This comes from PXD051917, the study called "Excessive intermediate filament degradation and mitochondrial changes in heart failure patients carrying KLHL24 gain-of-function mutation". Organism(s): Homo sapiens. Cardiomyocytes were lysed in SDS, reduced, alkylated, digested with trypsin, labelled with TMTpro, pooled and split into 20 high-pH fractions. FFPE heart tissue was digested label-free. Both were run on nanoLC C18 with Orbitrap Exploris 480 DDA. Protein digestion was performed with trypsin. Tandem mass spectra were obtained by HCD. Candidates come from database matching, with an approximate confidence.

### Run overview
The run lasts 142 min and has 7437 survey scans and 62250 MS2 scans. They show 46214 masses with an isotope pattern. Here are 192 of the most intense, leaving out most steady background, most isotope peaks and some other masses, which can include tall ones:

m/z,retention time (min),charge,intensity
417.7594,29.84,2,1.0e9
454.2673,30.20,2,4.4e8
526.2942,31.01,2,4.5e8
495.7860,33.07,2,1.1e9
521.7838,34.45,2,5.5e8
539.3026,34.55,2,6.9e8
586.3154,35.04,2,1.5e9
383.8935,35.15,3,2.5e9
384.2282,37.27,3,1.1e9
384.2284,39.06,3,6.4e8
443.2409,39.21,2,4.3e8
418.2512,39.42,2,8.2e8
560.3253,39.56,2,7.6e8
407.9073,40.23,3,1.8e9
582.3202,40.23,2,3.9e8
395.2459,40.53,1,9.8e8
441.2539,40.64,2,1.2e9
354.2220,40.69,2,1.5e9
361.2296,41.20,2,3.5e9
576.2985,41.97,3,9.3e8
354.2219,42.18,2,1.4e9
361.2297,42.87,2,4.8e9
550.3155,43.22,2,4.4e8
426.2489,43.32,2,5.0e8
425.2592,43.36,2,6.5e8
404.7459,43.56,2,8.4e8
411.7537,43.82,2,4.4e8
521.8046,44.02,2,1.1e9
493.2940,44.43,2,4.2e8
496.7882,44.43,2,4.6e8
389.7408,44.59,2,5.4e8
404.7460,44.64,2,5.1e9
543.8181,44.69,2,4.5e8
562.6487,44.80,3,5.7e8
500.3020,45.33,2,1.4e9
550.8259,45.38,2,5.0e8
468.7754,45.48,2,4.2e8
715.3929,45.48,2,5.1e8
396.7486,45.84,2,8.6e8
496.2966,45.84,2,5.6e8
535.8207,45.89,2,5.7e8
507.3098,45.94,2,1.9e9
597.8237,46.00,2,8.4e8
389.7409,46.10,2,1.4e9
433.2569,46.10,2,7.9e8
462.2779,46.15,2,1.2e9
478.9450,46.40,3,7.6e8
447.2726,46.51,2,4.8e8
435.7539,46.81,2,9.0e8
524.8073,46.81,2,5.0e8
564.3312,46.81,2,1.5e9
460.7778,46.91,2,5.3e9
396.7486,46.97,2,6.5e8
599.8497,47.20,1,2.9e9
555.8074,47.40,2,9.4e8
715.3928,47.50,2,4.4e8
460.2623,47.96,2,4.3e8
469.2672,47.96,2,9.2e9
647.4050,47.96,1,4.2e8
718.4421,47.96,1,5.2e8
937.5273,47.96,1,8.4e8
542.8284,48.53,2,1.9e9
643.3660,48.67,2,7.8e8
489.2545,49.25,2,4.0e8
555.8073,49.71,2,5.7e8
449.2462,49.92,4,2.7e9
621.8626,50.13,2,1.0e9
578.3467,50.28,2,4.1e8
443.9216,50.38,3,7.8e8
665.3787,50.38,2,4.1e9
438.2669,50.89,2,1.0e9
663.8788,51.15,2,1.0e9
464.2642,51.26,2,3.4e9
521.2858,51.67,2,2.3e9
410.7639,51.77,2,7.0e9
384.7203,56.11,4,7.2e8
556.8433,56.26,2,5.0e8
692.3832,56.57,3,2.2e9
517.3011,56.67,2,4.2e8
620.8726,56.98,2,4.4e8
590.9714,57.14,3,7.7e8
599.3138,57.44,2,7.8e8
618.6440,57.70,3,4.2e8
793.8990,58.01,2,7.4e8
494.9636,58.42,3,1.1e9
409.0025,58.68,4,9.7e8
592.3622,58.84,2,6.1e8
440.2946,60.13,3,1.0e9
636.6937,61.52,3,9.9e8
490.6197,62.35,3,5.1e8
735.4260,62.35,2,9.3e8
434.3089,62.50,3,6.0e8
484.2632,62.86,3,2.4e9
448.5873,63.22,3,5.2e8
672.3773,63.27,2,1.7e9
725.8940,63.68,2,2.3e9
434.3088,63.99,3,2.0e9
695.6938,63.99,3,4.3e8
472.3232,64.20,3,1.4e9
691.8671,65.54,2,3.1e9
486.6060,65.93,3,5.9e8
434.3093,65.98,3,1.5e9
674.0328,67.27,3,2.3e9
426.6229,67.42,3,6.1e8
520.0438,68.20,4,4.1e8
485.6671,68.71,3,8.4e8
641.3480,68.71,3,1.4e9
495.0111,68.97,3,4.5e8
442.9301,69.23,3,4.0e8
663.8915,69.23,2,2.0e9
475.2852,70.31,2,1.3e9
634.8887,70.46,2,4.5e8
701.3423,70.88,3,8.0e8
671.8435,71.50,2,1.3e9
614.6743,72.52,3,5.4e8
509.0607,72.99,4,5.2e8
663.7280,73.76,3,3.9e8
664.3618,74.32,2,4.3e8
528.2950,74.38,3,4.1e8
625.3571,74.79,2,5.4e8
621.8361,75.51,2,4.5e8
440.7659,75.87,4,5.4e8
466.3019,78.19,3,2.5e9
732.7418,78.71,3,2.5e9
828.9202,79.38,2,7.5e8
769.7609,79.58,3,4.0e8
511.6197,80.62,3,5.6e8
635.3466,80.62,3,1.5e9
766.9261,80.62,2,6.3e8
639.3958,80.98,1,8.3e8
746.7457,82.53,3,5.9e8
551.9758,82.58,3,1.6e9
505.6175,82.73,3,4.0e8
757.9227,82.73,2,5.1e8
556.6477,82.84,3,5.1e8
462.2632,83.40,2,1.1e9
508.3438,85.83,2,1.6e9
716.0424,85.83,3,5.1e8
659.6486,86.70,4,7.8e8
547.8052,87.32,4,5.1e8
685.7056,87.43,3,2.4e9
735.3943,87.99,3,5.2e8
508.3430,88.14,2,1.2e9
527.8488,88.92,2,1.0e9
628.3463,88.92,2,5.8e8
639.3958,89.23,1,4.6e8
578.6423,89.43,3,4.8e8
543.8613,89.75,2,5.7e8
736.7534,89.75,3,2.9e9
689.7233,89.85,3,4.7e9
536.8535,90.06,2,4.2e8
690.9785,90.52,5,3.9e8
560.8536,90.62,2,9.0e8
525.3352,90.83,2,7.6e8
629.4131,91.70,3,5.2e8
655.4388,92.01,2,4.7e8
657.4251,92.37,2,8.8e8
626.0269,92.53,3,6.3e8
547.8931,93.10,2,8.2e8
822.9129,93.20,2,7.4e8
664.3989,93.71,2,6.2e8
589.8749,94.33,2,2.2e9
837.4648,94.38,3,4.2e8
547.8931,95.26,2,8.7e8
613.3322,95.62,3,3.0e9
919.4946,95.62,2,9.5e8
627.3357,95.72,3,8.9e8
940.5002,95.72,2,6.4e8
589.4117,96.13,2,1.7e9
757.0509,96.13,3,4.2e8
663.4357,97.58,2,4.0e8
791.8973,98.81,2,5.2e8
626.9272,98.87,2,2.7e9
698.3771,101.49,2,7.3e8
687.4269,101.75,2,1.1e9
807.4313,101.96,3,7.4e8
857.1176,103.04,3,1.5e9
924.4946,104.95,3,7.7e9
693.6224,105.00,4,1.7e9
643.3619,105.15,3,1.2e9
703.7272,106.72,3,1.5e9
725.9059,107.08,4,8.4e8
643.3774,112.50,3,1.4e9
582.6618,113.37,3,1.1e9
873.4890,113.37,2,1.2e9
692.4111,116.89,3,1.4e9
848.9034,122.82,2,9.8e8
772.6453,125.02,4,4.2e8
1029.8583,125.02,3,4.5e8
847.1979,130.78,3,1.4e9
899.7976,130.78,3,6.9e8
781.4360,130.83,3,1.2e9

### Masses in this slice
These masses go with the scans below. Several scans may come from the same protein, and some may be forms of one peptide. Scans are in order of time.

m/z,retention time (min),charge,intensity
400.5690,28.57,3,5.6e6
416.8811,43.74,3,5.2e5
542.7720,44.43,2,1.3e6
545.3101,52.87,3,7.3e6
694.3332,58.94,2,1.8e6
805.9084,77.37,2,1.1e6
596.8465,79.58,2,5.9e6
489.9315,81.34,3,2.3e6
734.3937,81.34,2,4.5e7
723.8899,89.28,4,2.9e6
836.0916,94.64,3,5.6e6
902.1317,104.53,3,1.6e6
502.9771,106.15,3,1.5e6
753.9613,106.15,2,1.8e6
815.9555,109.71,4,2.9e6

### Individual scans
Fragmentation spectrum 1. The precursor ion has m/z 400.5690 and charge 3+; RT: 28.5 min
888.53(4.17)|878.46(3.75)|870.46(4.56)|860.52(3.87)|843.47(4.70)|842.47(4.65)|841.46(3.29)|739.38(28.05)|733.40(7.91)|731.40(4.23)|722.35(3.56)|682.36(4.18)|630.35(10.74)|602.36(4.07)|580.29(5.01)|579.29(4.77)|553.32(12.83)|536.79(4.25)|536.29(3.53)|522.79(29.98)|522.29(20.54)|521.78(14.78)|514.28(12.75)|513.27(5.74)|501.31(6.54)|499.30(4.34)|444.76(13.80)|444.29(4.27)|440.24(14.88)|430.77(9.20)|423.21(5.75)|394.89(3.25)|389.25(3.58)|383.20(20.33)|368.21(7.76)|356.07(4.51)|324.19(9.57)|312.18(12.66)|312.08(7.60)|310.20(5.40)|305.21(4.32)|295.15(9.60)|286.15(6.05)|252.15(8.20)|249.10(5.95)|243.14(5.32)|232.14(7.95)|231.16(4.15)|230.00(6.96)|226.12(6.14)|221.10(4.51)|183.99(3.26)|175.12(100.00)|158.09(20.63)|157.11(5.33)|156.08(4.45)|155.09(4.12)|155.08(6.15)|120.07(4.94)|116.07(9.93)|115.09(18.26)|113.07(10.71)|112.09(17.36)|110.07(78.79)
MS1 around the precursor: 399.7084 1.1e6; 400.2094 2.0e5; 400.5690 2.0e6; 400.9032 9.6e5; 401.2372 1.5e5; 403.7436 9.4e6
Proposed peptide: (+304.21)-RGEIQHR - almost certain
Interpreted peaks:
110.07,imm(H)
112.09,imm(R-NH3)
157.11,y1-H2O
158.09,y1-NH3
175.12,y1
231.16,b1²⁺
295.15,y2-NH3
305.21,intact tag
312.18,y2
324.19,b3²⁺
394.89,precursor-NH3³⁺
423.21,y3-NH3
440.24,y3
444.76,b5²⁺
501.31,b2-NH3
536.29,y4-NH3
553.32,y4
630.35,b3-NH3
682.36,y5
722.35,y6-NH3
739.38,y6

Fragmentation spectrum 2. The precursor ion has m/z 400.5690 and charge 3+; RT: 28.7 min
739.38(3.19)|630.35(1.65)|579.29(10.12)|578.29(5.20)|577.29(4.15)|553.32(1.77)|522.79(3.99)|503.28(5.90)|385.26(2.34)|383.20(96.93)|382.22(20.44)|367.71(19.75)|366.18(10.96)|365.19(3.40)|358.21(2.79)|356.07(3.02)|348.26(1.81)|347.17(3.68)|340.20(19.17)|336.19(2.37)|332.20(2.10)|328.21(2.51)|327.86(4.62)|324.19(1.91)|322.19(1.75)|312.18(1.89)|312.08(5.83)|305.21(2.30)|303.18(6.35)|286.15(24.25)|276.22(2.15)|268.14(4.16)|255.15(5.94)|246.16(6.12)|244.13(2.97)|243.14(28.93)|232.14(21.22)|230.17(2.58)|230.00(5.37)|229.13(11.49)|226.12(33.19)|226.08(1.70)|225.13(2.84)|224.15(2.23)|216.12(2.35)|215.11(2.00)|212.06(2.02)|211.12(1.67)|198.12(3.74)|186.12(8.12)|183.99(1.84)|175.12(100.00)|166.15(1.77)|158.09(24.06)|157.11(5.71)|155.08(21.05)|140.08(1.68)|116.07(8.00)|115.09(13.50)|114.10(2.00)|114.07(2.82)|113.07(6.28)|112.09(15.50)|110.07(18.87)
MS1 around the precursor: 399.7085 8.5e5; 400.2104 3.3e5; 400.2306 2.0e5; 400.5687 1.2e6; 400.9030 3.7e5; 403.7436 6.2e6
Same precursor as scan 1 and at about the same time. Recurring here: that scan's b3²⁺, y1, y2, y4 and y6.
Proposed peptide: (+304.21)-RGEIQHR - highly likely
Interpreted peaks:
110.07,imm(H)
112.09,imm(R-NH3)
157.11,y1-H2O
158.09,y1-NH3
175.12,y1
305.21,intact tag
312.18,y2
324.19,b3²⁺
553.32,y4
630.35,b3-NH3
739.38,y6

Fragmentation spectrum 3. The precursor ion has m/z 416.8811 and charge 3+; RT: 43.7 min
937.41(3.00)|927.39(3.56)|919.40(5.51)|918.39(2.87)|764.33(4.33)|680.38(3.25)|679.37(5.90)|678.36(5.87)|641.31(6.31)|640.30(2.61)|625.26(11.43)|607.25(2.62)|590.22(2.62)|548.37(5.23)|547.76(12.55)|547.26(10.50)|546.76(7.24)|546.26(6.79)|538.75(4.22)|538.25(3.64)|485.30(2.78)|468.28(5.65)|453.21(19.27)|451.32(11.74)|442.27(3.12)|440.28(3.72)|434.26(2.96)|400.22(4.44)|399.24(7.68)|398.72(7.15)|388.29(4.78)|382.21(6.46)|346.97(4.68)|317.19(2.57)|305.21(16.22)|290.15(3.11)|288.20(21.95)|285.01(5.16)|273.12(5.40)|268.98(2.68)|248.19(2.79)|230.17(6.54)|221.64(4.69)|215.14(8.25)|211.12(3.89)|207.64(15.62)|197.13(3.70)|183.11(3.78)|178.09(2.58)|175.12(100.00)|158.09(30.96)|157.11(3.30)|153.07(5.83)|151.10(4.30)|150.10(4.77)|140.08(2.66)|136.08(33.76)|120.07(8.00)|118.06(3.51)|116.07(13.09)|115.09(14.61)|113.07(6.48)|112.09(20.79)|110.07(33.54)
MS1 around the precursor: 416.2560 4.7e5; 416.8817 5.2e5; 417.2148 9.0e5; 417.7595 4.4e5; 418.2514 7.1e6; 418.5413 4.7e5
Proposed peptide: (+304.21)-YRGDYDR - almost certain
Interpreted peaks:
112.09,imm(R-NH3)
136.08,imm(Y)
157.11,y1-H2O
158.09,y1-NH3
175.12,y1
273.12,y2-NH3
290.15,y2
305.21,intact tag
398.72,b4²⁺
440.28,a1
453.21,y3
468.28,b1
607.25,y5-H2O
625.26,y5
764.33,y6-NH3

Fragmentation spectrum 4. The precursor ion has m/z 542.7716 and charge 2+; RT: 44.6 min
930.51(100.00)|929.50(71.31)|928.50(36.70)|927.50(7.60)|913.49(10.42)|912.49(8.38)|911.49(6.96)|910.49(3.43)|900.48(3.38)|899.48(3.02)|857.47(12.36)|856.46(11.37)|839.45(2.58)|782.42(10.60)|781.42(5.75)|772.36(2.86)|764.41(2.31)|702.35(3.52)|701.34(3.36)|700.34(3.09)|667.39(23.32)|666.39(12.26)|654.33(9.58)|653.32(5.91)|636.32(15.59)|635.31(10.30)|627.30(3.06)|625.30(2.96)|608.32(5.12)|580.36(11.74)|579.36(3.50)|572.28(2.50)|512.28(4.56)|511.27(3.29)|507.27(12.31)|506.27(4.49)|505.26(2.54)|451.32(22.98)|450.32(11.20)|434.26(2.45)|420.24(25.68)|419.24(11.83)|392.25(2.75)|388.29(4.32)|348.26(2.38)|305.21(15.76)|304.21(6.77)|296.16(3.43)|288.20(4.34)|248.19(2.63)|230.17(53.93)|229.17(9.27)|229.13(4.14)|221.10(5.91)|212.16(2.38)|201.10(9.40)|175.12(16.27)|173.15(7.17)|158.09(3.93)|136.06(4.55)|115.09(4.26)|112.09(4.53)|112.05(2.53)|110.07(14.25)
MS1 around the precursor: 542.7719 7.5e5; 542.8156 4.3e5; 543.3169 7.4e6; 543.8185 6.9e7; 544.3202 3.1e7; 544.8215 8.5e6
Proposed peptide: no peptide assigned

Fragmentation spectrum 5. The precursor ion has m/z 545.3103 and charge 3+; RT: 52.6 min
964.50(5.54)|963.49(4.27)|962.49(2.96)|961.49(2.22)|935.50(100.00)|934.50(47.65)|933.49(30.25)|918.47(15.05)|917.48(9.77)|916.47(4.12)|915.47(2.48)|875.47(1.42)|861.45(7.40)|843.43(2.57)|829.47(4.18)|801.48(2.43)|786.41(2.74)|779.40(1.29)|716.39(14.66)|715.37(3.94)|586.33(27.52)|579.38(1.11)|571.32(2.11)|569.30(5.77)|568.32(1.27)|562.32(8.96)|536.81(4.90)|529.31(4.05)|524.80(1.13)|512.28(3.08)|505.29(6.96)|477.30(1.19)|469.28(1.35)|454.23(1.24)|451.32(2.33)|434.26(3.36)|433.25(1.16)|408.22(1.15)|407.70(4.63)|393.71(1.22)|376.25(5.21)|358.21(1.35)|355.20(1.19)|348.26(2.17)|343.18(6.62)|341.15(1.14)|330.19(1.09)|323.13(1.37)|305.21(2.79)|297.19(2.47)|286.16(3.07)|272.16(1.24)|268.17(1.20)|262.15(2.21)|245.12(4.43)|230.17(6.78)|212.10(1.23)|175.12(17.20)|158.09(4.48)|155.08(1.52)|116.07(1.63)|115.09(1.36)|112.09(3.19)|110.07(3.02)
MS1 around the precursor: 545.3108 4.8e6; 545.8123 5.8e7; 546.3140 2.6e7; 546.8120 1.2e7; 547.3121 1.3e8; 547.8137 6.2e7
Proposed peptide: (+304.21)-EHNELQQK(+304.21) - highly likely
Interpreted peaks:
110.07,imm(H)
286.16,b2²⁺
305.21,intact tag
343.18,b3²⁺
407.70,b4²⁺
434.26,b1
451.32,y1
571.32,b2
579.38,y2

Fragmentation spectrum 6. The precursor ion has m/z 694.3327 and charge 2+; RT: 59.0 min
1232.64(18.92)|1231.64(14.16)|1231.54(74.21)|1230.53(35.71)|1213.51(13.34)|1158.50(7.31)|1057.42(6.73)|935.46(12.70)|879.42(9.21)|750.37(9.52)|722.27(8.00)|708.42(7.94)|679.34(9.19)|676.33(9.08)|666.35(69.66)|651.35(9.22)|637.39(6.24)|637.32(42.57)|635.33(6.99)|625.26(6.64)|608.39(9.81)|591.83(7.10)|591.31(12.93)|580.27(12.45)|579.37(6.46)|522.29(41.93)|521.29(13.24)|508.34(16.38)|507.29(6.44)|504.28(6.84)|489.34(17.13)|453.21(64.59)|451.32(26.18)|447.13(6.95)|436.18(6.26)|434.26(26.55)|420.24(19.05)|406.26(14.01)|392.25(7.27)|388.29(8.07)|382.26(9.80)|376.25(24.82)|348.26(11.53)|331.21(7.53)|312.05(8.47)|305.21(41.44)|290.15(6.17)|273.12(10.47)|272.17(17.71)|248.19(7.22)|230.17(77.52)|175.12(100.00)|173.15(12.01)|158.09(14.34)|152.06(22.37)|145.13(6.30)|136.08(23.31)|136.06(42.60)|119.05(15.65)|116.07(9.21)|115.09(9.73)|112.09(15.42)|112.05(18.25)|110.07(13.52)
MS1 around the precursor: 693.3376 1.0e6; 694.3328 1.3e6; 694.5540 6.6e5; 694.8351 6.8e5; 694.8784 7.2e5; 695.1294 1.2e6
Proposed peptide: (+304.21)-ALC(+57.02)NGDYDR - almost certain
Interpreted peaks:
112.09,imm(R-NH3)
136.08,imm(Y)
158.09,y1-NH3
175.12,y1
273.12,y2-NH3
290.15,y2
305.21,intact tag
348.26,a1
376.25,b1
436.18,y3-NH3
447.13,internal-C(+57.02)NGD
453.21,y3
489.34,b2
625.26,y5
722.27,y6-NH3
935.46,b6

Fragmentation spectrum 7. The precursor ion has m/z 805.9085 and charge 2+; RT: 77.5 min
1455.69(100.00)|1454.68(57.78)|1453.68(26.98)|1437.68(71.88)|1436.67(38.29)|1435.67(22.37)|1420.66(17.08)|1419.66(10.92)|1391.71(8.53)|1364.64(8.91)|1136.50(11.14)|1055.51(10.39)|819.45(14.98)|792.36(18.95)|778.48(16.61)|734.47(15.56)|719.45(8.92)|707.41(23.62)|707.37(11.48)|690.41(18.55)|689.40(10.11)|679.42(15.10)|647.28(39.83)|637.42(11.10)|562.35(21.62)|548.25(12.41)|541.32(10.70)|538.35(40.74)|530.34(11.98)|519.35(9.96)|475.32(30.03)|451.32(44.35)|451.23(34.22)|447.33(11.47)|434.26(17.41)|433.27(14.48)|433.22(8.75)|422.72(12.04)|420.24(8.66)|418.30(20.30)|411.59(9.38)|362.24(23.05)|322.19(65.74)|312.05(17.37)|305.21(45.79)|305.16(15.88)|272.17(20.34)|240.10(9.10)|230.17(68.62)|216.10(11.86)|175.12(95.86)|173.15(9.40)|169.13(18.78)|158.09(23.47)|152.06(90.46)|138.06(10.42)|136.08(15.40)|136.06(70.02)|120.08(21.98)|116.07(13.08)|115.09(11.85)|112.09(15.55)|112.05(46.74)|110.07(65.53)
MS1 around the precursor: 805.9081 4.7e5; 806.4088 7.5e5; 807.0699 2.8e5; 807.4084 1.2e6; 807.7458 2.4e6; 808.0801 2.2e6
Proposed peptide: (+304.21)-GISFIFC(+57.02)C(+57.02)FR - about even
Interpreted peaks:
112.09,imm(R-NH3)
120.08,imm(F)
158.09,y1-NH3
175.12,y1
305.16,y2-NH3
305.21,intact tag
322.19,y2
362.24,b1
447.33,a2
475.32,b2
562.35,b3
1136.50,y8

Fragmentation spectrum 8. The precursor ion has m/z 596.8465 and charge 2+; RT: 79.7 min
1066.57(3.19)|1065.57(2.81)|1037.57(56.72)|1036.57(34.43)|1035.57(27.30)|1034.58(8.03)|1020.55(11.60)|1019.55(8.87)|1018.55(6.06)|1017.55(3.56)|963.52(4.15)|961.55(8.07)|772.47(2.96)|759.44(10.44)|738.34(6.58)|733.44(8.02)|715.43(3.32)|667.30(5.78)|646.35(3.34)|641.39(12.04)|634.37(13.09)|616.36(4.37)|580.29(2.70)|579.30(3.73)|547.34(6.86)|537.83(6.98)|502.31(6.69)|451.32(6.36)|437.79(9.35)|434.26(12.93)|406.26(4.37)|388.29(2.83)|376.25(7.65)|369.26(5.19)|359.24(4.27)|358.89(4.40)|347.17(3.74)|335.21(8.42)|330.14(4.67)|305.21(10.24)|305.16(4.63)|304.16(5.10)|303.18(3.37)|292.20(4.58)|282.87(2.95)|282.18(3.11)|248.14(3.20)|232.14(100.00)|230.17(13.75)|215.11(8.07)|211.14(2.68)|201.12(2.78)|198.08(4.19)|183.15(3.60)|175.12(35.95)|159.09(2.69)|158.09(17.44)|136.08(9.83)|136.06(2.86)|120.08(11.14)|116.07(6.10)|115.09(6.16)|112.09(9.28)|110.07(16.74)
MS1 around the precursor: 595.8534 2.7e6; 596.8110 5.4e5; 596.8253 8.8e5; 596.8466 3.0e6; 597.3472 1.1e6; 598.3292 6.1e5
Proposed peptide: (+304.21)-ELSVIDGR - almost certain
Interpreted peaks:
112.09,imm(R-NH3)
158.09,y1-NH3
175.12,y1
215.11,y2-NH3
232.14,y2
305.21,intact tag
330.14,y3-NH3
347.17,y3
406.26,a1
434.26,b1
547.34,b2
616.36,b3-H2O
634.37,b3
646.35,y6
715.43,b4-H2O
733.44,b4
759.44,y7
961.55,b6

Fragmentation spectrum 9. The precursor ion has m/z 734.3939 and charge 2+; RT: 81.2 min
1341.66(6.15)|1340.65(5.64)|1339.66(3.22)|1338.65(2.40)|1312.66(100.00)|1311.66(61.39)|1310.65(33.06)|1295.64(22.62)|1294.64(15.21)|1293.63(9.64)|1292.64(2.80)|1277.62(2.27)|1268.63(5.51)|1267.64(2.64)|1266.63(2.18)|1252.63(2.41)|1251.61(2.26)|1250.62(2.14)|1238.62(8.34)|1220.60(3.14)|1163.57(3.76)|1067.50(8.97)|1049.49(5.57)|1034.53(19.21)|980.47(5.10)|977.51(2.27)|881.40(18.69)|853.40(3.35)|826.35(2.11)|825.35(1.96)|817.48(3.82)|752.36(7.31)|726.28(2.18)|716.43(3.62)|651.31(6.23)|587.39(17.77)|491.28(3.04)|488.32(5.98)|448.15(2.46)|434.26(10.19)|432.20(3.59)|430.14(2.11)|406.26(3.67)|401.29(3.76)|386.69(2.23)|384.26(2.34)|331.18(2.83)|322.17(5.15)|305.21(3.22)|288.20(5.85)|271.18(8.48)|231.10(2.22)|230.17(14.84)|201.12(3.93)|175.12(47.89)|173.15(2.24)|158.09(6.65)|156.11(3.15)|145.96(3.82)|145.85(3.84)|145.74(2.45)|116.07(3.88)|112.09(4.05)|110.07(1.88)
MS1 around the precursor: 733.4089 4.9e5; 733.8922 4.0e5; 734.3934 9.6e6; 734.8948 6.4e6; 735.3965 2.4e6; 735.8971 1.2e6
Proposed peptide: (+304.21)-EGC(+57.02)TEVSLLR - almost certain
Interpreted peaks:
112.09,imm(R-NH3)
158.09,y1-NH3
175.12,y1
271.18,y2-NH3
288.20,y2
305.21,intact tag
384.26,y3-NH3
401.29,y3
406.26,a1
434.26,b1
448.15,internal-GC(+57.02)TE
488.32,y4
491.28,b2
587.39,y5
651.31,b3
716.43,y6
752.36,b4
817.48,y7
853.40,a5
881.40,b5
977.51,y8
980.47,b6
1034.53,y9
1049.49,b7-H2O
1067.50,b7

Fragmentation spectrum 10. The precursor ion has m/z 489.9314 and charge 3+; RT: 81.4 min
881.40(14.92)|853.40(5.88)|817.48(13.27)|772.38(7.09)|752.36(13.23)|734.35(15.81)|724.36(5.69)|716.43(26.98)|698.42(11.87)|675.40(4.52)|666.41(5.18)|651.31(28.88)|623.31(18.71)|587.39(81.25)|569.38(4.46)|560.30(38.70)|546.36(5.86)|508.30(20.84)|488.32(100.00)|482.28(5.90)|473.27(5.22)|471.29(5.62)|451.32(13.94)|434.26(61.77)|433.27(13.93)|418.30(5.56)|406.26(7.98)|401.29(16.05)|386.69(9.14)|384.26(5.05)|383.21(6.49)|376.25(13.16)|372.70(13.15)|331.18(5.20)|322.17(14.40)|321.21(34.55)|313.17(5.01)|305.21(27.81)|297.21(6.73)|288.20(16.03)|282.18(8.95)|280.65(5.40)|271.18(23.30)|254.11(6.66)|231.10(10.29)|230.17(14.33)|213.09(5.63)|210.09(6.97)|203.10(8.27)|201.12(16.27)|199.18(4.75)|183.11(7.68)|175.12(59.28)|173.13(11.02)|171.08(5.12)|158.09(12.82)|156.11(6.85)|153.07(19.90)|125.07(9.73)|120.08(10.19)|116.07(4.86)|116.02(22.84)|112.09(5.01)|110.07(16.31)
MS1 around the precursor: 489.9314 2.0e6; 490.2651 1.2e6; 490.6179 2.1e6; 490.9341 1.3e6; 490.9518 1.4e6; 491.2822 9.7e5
The same neutral mass as scan 9, at another charge and at about the same time. The peaks in common include that scan's b5, y1, y2, y3, y4, y5, y6 and y7.
Proposed peptide: (+304.21)-EGC(+57.02)TEVSLLR - almost certain
Interpreted peaks:
112.09,imm(R-NH3)
158.09,y1-NH3
173.13,internal-SL-CO
175.12,y1
183.11,internal-SL-H2O
201.12,internal-SL
203.10,internal-TE-CO
213.09,internal-TE-H2O
231.10,internal-TE
271.18,y2-NH3
288.20,y2
305.21,intact tag
384.26,y3-NH3
401.29,y3
406.26,a1
434.26,b1
471.29,y4-NH3
473.27,b2-H2O
488.32,y4
569.38,y5-H2O
587.39,y5
623.31,a3
651.31,b3
698.42,y6-H2O
716.43,y6
724.36,a4
734.35,b4-H2O
752.36,b4
817.48,y7
853.40,a5
881.40,b5

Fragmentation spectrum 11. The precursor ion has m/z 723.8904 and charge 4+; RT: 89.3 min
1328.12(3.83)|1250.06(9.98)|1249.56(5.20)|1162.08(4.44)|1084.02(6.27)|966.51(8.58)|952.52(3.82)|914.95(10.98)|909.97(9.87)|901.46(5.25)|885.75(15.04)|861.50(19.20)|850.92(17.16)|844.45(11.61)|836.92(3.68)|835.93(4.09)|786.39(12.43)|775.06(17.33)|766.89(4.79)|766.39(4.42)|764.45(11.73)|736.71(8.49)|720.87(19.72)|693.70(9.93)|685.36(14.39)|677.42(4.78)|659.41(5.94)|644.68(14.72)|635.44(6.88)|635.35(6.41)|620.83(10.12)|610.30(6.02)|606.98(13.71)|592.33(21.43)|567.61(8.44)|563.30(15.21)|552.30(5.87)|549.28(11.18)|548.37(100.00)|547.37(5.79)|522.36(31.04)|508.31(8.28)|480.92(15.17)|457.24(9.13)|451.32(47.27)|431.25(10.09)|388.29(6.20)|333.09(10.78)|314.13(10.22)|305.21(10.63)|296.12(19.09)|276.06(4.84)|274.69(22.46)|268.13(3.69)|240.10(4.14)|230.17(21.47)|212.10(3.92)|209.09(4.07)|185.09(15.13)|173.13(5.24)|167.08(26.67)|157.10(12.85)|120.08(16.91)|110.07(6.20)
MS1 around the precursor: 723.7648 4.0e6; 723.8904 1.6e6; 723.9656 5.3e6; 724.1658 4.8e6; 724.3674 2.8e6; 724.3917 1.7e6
Proposed peptide: (+304.21)-EDDRVAIHEAMEQQTISIAK(+304.21) - almost certain
Interpreted peaks:
110.07,imm(H)
305.21,intact tag
451.32,y1
457.24,b9³⁺
480.92,b10³⁺
522.36,y2
549.28,b2
552.30,b7²⁺
567.61,b12³⁺
610.30,b13³⁺
620.83,b8²⁺
635.44,y3
685.36,b9²⁺
720.87,b10²⁺
786.39,b11²⁺
850.92,b12²⁺
914.95,b13²⁺

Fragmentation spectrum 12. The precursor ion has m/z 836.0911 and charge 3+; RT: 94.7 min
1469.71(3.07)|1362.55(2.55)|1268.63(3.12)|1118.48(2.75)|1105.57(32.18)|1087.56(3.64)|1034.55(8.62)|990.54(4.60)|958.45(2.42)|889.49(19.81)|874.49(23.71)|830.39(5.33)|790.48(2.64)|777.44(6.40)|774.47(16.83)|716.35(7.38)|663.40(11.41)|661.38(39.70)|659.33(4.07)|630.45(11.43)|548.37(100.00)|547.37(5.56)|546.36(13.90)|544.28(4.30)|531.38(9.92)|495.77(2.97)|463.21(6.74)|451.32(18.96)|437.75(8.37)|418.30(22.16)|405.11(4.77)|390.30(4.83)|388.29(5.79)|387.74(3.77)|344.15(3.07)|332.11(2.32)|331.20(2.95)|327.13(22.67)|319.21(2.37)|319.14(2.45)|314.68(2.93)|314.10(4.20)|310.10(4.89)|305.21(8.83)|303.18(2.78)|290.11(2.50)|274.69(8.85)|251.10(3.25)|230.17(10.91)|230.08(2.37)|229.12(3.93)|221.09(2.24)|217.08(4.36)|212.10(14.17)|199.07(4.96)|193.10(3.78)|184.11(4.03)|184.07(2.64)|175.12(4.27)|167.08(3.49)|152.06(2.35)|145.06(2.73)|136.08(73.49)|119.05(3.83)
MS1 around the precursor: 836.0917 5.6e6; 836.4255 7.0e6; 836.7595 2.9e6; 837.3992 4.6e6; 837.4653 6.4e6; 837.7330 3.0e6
Proposed peptide: (+304.21)-LQDLDTDYGSGYPNDPK(+304.21) - almost certain
Interpreted peaks:
136.08,imm(Y)
145.06,internal-GS
184.11,internal-PN-CO
193.10,internal-YG-CO
199.07,internal-DT-H2O
212.10,internal-PN
217.08,internal-DT
221.09,internal-YG
229.12,internal-DL
230.08,internal-ND
274.69,y2²⁺
305.21,intact tag
314.10,internal-DTD-H2O
327.13,internal-PND
332.11,internal-DTD
344.15,internal-DLD
390.30,a1
418.30,b1
437.75,y5²⁺
451.32,y1
546.36,b2
548.37,y2
661.38,b3
663.40,y3
774.47,b4
777.44,y4
874.49,y5
889.49,b5
990.54,b6
1087.56,b7-H2O
1105.57,b7
1268.63,b8
1469.71,b11

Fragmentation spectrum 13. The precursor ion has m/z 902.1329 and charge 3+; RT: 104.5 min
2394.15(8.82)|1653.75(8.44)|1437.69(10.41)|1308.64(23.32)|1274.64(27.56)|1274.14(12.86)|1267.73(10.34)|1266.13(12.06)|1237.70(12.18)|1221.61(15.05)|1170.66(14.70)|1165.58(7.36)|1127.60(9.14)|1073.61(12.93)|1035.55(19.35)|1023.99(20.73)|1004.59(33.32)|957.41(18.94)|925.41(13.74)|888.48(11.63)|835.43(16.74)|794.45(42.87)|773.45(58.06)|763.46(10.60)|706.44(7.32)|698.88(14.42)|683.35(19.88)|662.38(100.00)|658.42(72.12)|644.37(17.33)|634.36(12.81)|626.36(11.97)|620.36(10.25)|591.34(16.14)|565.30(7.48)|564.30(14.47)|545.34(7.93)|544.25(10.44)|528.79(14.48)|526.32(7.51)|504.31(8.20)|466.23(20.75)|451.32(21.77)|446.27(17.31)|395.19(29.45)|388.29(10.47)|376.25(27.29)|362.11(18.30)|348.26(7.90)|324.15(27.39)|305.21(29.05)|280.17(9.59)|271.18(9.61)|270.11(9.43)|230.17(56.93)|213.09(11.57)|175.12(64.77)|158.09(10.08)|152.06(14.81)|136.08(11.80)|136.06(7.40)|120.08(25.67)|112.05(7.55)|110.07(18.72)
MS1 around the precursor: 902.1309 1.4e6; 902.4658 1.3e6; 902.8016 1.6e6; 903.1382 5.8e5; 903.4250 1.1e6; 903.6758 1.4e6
Proposed peptide: (+304.21)-AK(+304.21)ENSEESGEFDDLVSALR - almost certain
Interpreted peaks:
120.08,imm(F)
158.09,y1-NH3
175.12,y1
271.18,y2-NH3
305.21,intact tag
348.26,a1
376.25,b1
446.27,y4
526.32,b4²⁺
545.34,y5
634.36,b6²⁺
658.42,y6
698.88,b7²⁺
773.45,y7
835.43,b10²⁺
888.48,y8
1023.99,b13²⁺
1035.55,y9
1221.61,y11
1308.64,y12
1437.69,y13
1653.75,y15

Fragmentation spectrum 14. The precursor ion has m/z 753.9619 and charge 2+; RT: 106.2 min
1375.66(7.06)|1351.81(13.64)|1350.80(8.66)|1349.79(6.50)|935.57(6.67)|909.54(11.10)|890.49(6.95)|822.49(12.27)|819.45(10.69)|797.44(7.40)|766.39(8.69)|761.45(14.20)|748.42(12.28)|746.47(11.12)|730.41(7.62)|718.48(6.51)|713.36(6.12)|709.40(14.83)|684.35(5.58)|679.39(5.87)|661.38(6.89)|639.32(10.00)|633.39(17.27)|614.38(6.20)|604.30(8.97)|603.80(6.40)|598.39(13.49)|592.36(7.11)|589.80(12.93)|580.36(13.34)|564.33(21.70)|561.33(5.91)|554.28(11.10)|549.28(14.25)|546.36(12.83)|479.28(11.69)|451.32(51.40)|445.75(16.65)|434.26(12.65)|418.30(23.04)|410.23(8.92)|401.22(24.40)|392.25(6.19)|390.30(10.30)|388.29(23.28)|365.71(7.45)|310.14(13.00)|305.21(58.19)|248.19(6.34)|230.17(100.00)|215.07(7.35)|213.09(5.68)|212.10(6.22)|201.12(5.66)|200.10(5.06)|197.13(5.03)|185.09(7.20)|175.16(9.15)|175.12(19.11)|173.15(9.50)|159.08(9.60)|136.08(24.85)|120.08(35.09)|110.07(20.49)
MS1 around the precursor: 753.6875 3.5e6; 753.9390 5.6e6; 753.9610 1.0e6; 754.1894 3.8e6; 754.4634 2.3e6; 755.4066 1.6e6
Proposed peptide: (+304.21)-LQSLYFK(+304.21) - almost certain
Interpreted peaks:
120.08,imm(F)
136.08,imm(Y)
305.21,intact tag
390.30,a1
418.30,b1
451.32,y1
546.36,b2
598.39,y2
633.39,b3
718.48,a4
746.47,b4
761.45,y3
909.54,b5

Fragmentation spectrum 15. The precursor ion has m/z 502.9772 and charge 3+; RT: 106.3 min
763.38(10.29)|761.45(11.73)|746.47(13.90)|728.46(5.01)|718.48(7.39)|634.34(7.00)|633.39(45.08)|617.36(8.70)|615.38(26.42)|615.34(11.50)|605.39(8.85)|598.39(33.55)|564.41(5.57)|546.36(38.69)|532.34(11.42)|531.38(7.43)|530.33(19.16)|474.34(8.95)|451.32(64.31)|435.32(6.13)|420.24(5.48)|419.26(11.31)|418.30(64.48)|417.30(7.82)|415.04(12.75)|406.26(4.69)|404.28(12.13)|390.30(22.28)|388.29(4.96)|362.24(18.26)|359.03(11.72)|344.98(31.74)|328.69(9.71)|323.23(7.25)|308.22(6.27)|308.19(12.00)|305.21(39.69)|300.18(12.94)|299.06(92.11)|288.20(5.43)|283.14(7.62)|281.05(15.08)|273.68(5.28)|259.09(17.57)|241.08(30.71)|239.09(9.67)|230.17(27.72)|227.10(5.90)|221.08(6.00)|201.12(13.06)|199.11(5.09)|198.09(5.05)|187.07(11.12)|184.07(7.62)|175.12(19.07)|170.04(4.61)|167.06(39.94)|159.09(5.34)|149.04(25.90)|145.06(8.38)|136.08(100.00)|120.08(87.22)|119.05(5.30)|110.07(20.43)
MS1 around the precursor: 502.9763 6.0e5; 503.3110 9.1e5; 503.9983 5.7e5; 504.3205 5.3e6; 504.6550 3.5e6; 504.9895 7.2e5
Same neutral mass as scan 14, at another charge and at about the same time. Shared peaks include that scan's b1, b2, b3, b4, y1, y2 and y3.
Proposed peptide: (+304.21)-LQSLYFK(+304.21) - almost certain
Interpreted peaks:
120.08,imm(F)
136.08,imm(Y)
201.12,internal-SL
305.21,intact tag
390.30,a1
418.30,b1
451.32,y1
546.36,b2
598.39,y2
605.39,a3
615.38,b3-H2O
633.39,b3
718.48,a4
728.46,b4-H2O
746.47,b4
761.45,y3

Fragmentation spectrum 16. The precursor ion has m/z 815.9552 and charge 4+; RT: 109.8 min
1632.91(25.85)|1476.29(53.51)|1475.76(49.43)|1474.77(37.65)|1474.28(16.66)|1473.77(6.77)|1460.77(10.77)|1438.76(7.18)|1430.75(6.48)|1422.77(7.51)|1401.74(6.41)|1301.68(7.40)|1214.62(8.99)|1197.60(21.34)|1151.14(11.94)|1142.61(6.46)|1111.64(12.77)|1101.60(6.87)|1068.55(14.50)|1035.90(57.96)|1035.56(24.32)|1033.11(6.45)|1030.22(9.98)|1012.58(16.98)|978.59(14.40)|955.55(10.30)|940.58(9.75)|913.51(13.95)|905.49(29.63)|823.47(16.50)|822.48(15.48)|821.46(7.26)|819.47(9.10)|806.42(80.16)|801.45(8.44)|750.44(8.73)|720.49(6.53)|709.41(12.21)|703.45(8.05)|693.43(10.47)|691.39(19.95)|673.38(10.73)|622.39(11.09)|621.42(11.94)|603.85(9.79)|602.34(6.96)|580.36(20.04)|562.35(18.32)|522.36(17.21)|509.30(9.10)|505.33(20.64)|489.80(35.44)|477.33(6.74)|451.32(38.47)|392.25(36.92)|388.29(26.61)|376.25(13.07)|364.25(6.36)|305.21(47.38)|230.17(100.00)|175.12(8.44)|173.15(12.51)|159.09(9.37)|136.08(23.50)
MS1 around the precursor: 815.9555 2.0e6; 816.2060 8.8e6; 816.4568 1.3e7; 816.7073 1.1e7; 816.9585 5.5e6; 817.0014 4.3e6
Proposed peptide: unassigned

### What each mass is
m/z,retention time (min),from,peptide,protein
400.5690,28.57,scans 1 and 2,(+304.21)-RGEIQHR,MCM5
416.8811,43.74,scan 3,(+304.21)-YRGDYDR,HNRNPUL2
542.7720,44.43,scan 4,unlabelled,-
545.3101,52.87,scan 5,(+304.21)-EHNELQQK(+304.21),DAAM1
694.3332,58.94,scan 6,(+304.21)-ALC(+57.02)NGDYDR,CPNE5 (or a close relative)
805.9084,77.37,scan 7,(+304.21)-GISFIFC(+57.02)C(+57.02)FR (uncertain),"DAAM1, if the peptide is right"
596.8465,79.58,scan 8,(+304.21)-ELSVIDGR,DAAM1 (or a close relative)
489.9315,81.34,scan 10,(+304.21)-EGC(+57.02)TEVSLLR,HNRNPUL2
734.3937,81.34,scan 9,(+304.21)-EGC(+57.02)TEVSLLR,HNRNPUL2
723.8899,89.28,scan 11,(+304.21)-EDDRVAIHEAMEQQTISIAK(+304.21),MCM5
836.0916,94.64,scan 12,(+304.21)-LQDLDTDYGSGYPNDPK(+304.21),RNASEH2A
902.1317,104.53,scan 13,(+304.21)-AK(+304.21)ENSEESGEFDDLVSALR,DAAM1
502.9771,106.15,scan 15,(+304.21)-LQSLYFK(+304.21),DAAM1
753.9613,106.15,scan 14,(+304.21)-LQSLYFK(+304.21),DAAM1
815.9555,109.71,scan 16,unlabelled,-

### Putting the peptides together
- Scans 1, 2 and 11: 2 peptides of DNA replication licensing factor MCM5 (MCM5, P33992). These scans cover residues 452-471 and 718-724 of its 734 residues.
- Scans 3, 9 and 10: 2 peptides of Heterogeneous nuclear ribonucleoprotein U-like protein 2 (HNRNPUL2, Q1KMD3). These scans cover residues 306-315 and 694-700 of its 747 residues.
- Scans 5, 8, 13, 14 and 15: 4 peptides of Disheveled-associated activator of morphogenesis 1 (DAAM1, Q9Y4D1). These scans cover residues 458-465, 684-691, 774-780 and 1023-1041 of its 1078 residues. 1 of the peptides could also come from a close relative. Scan 7 may belong here too.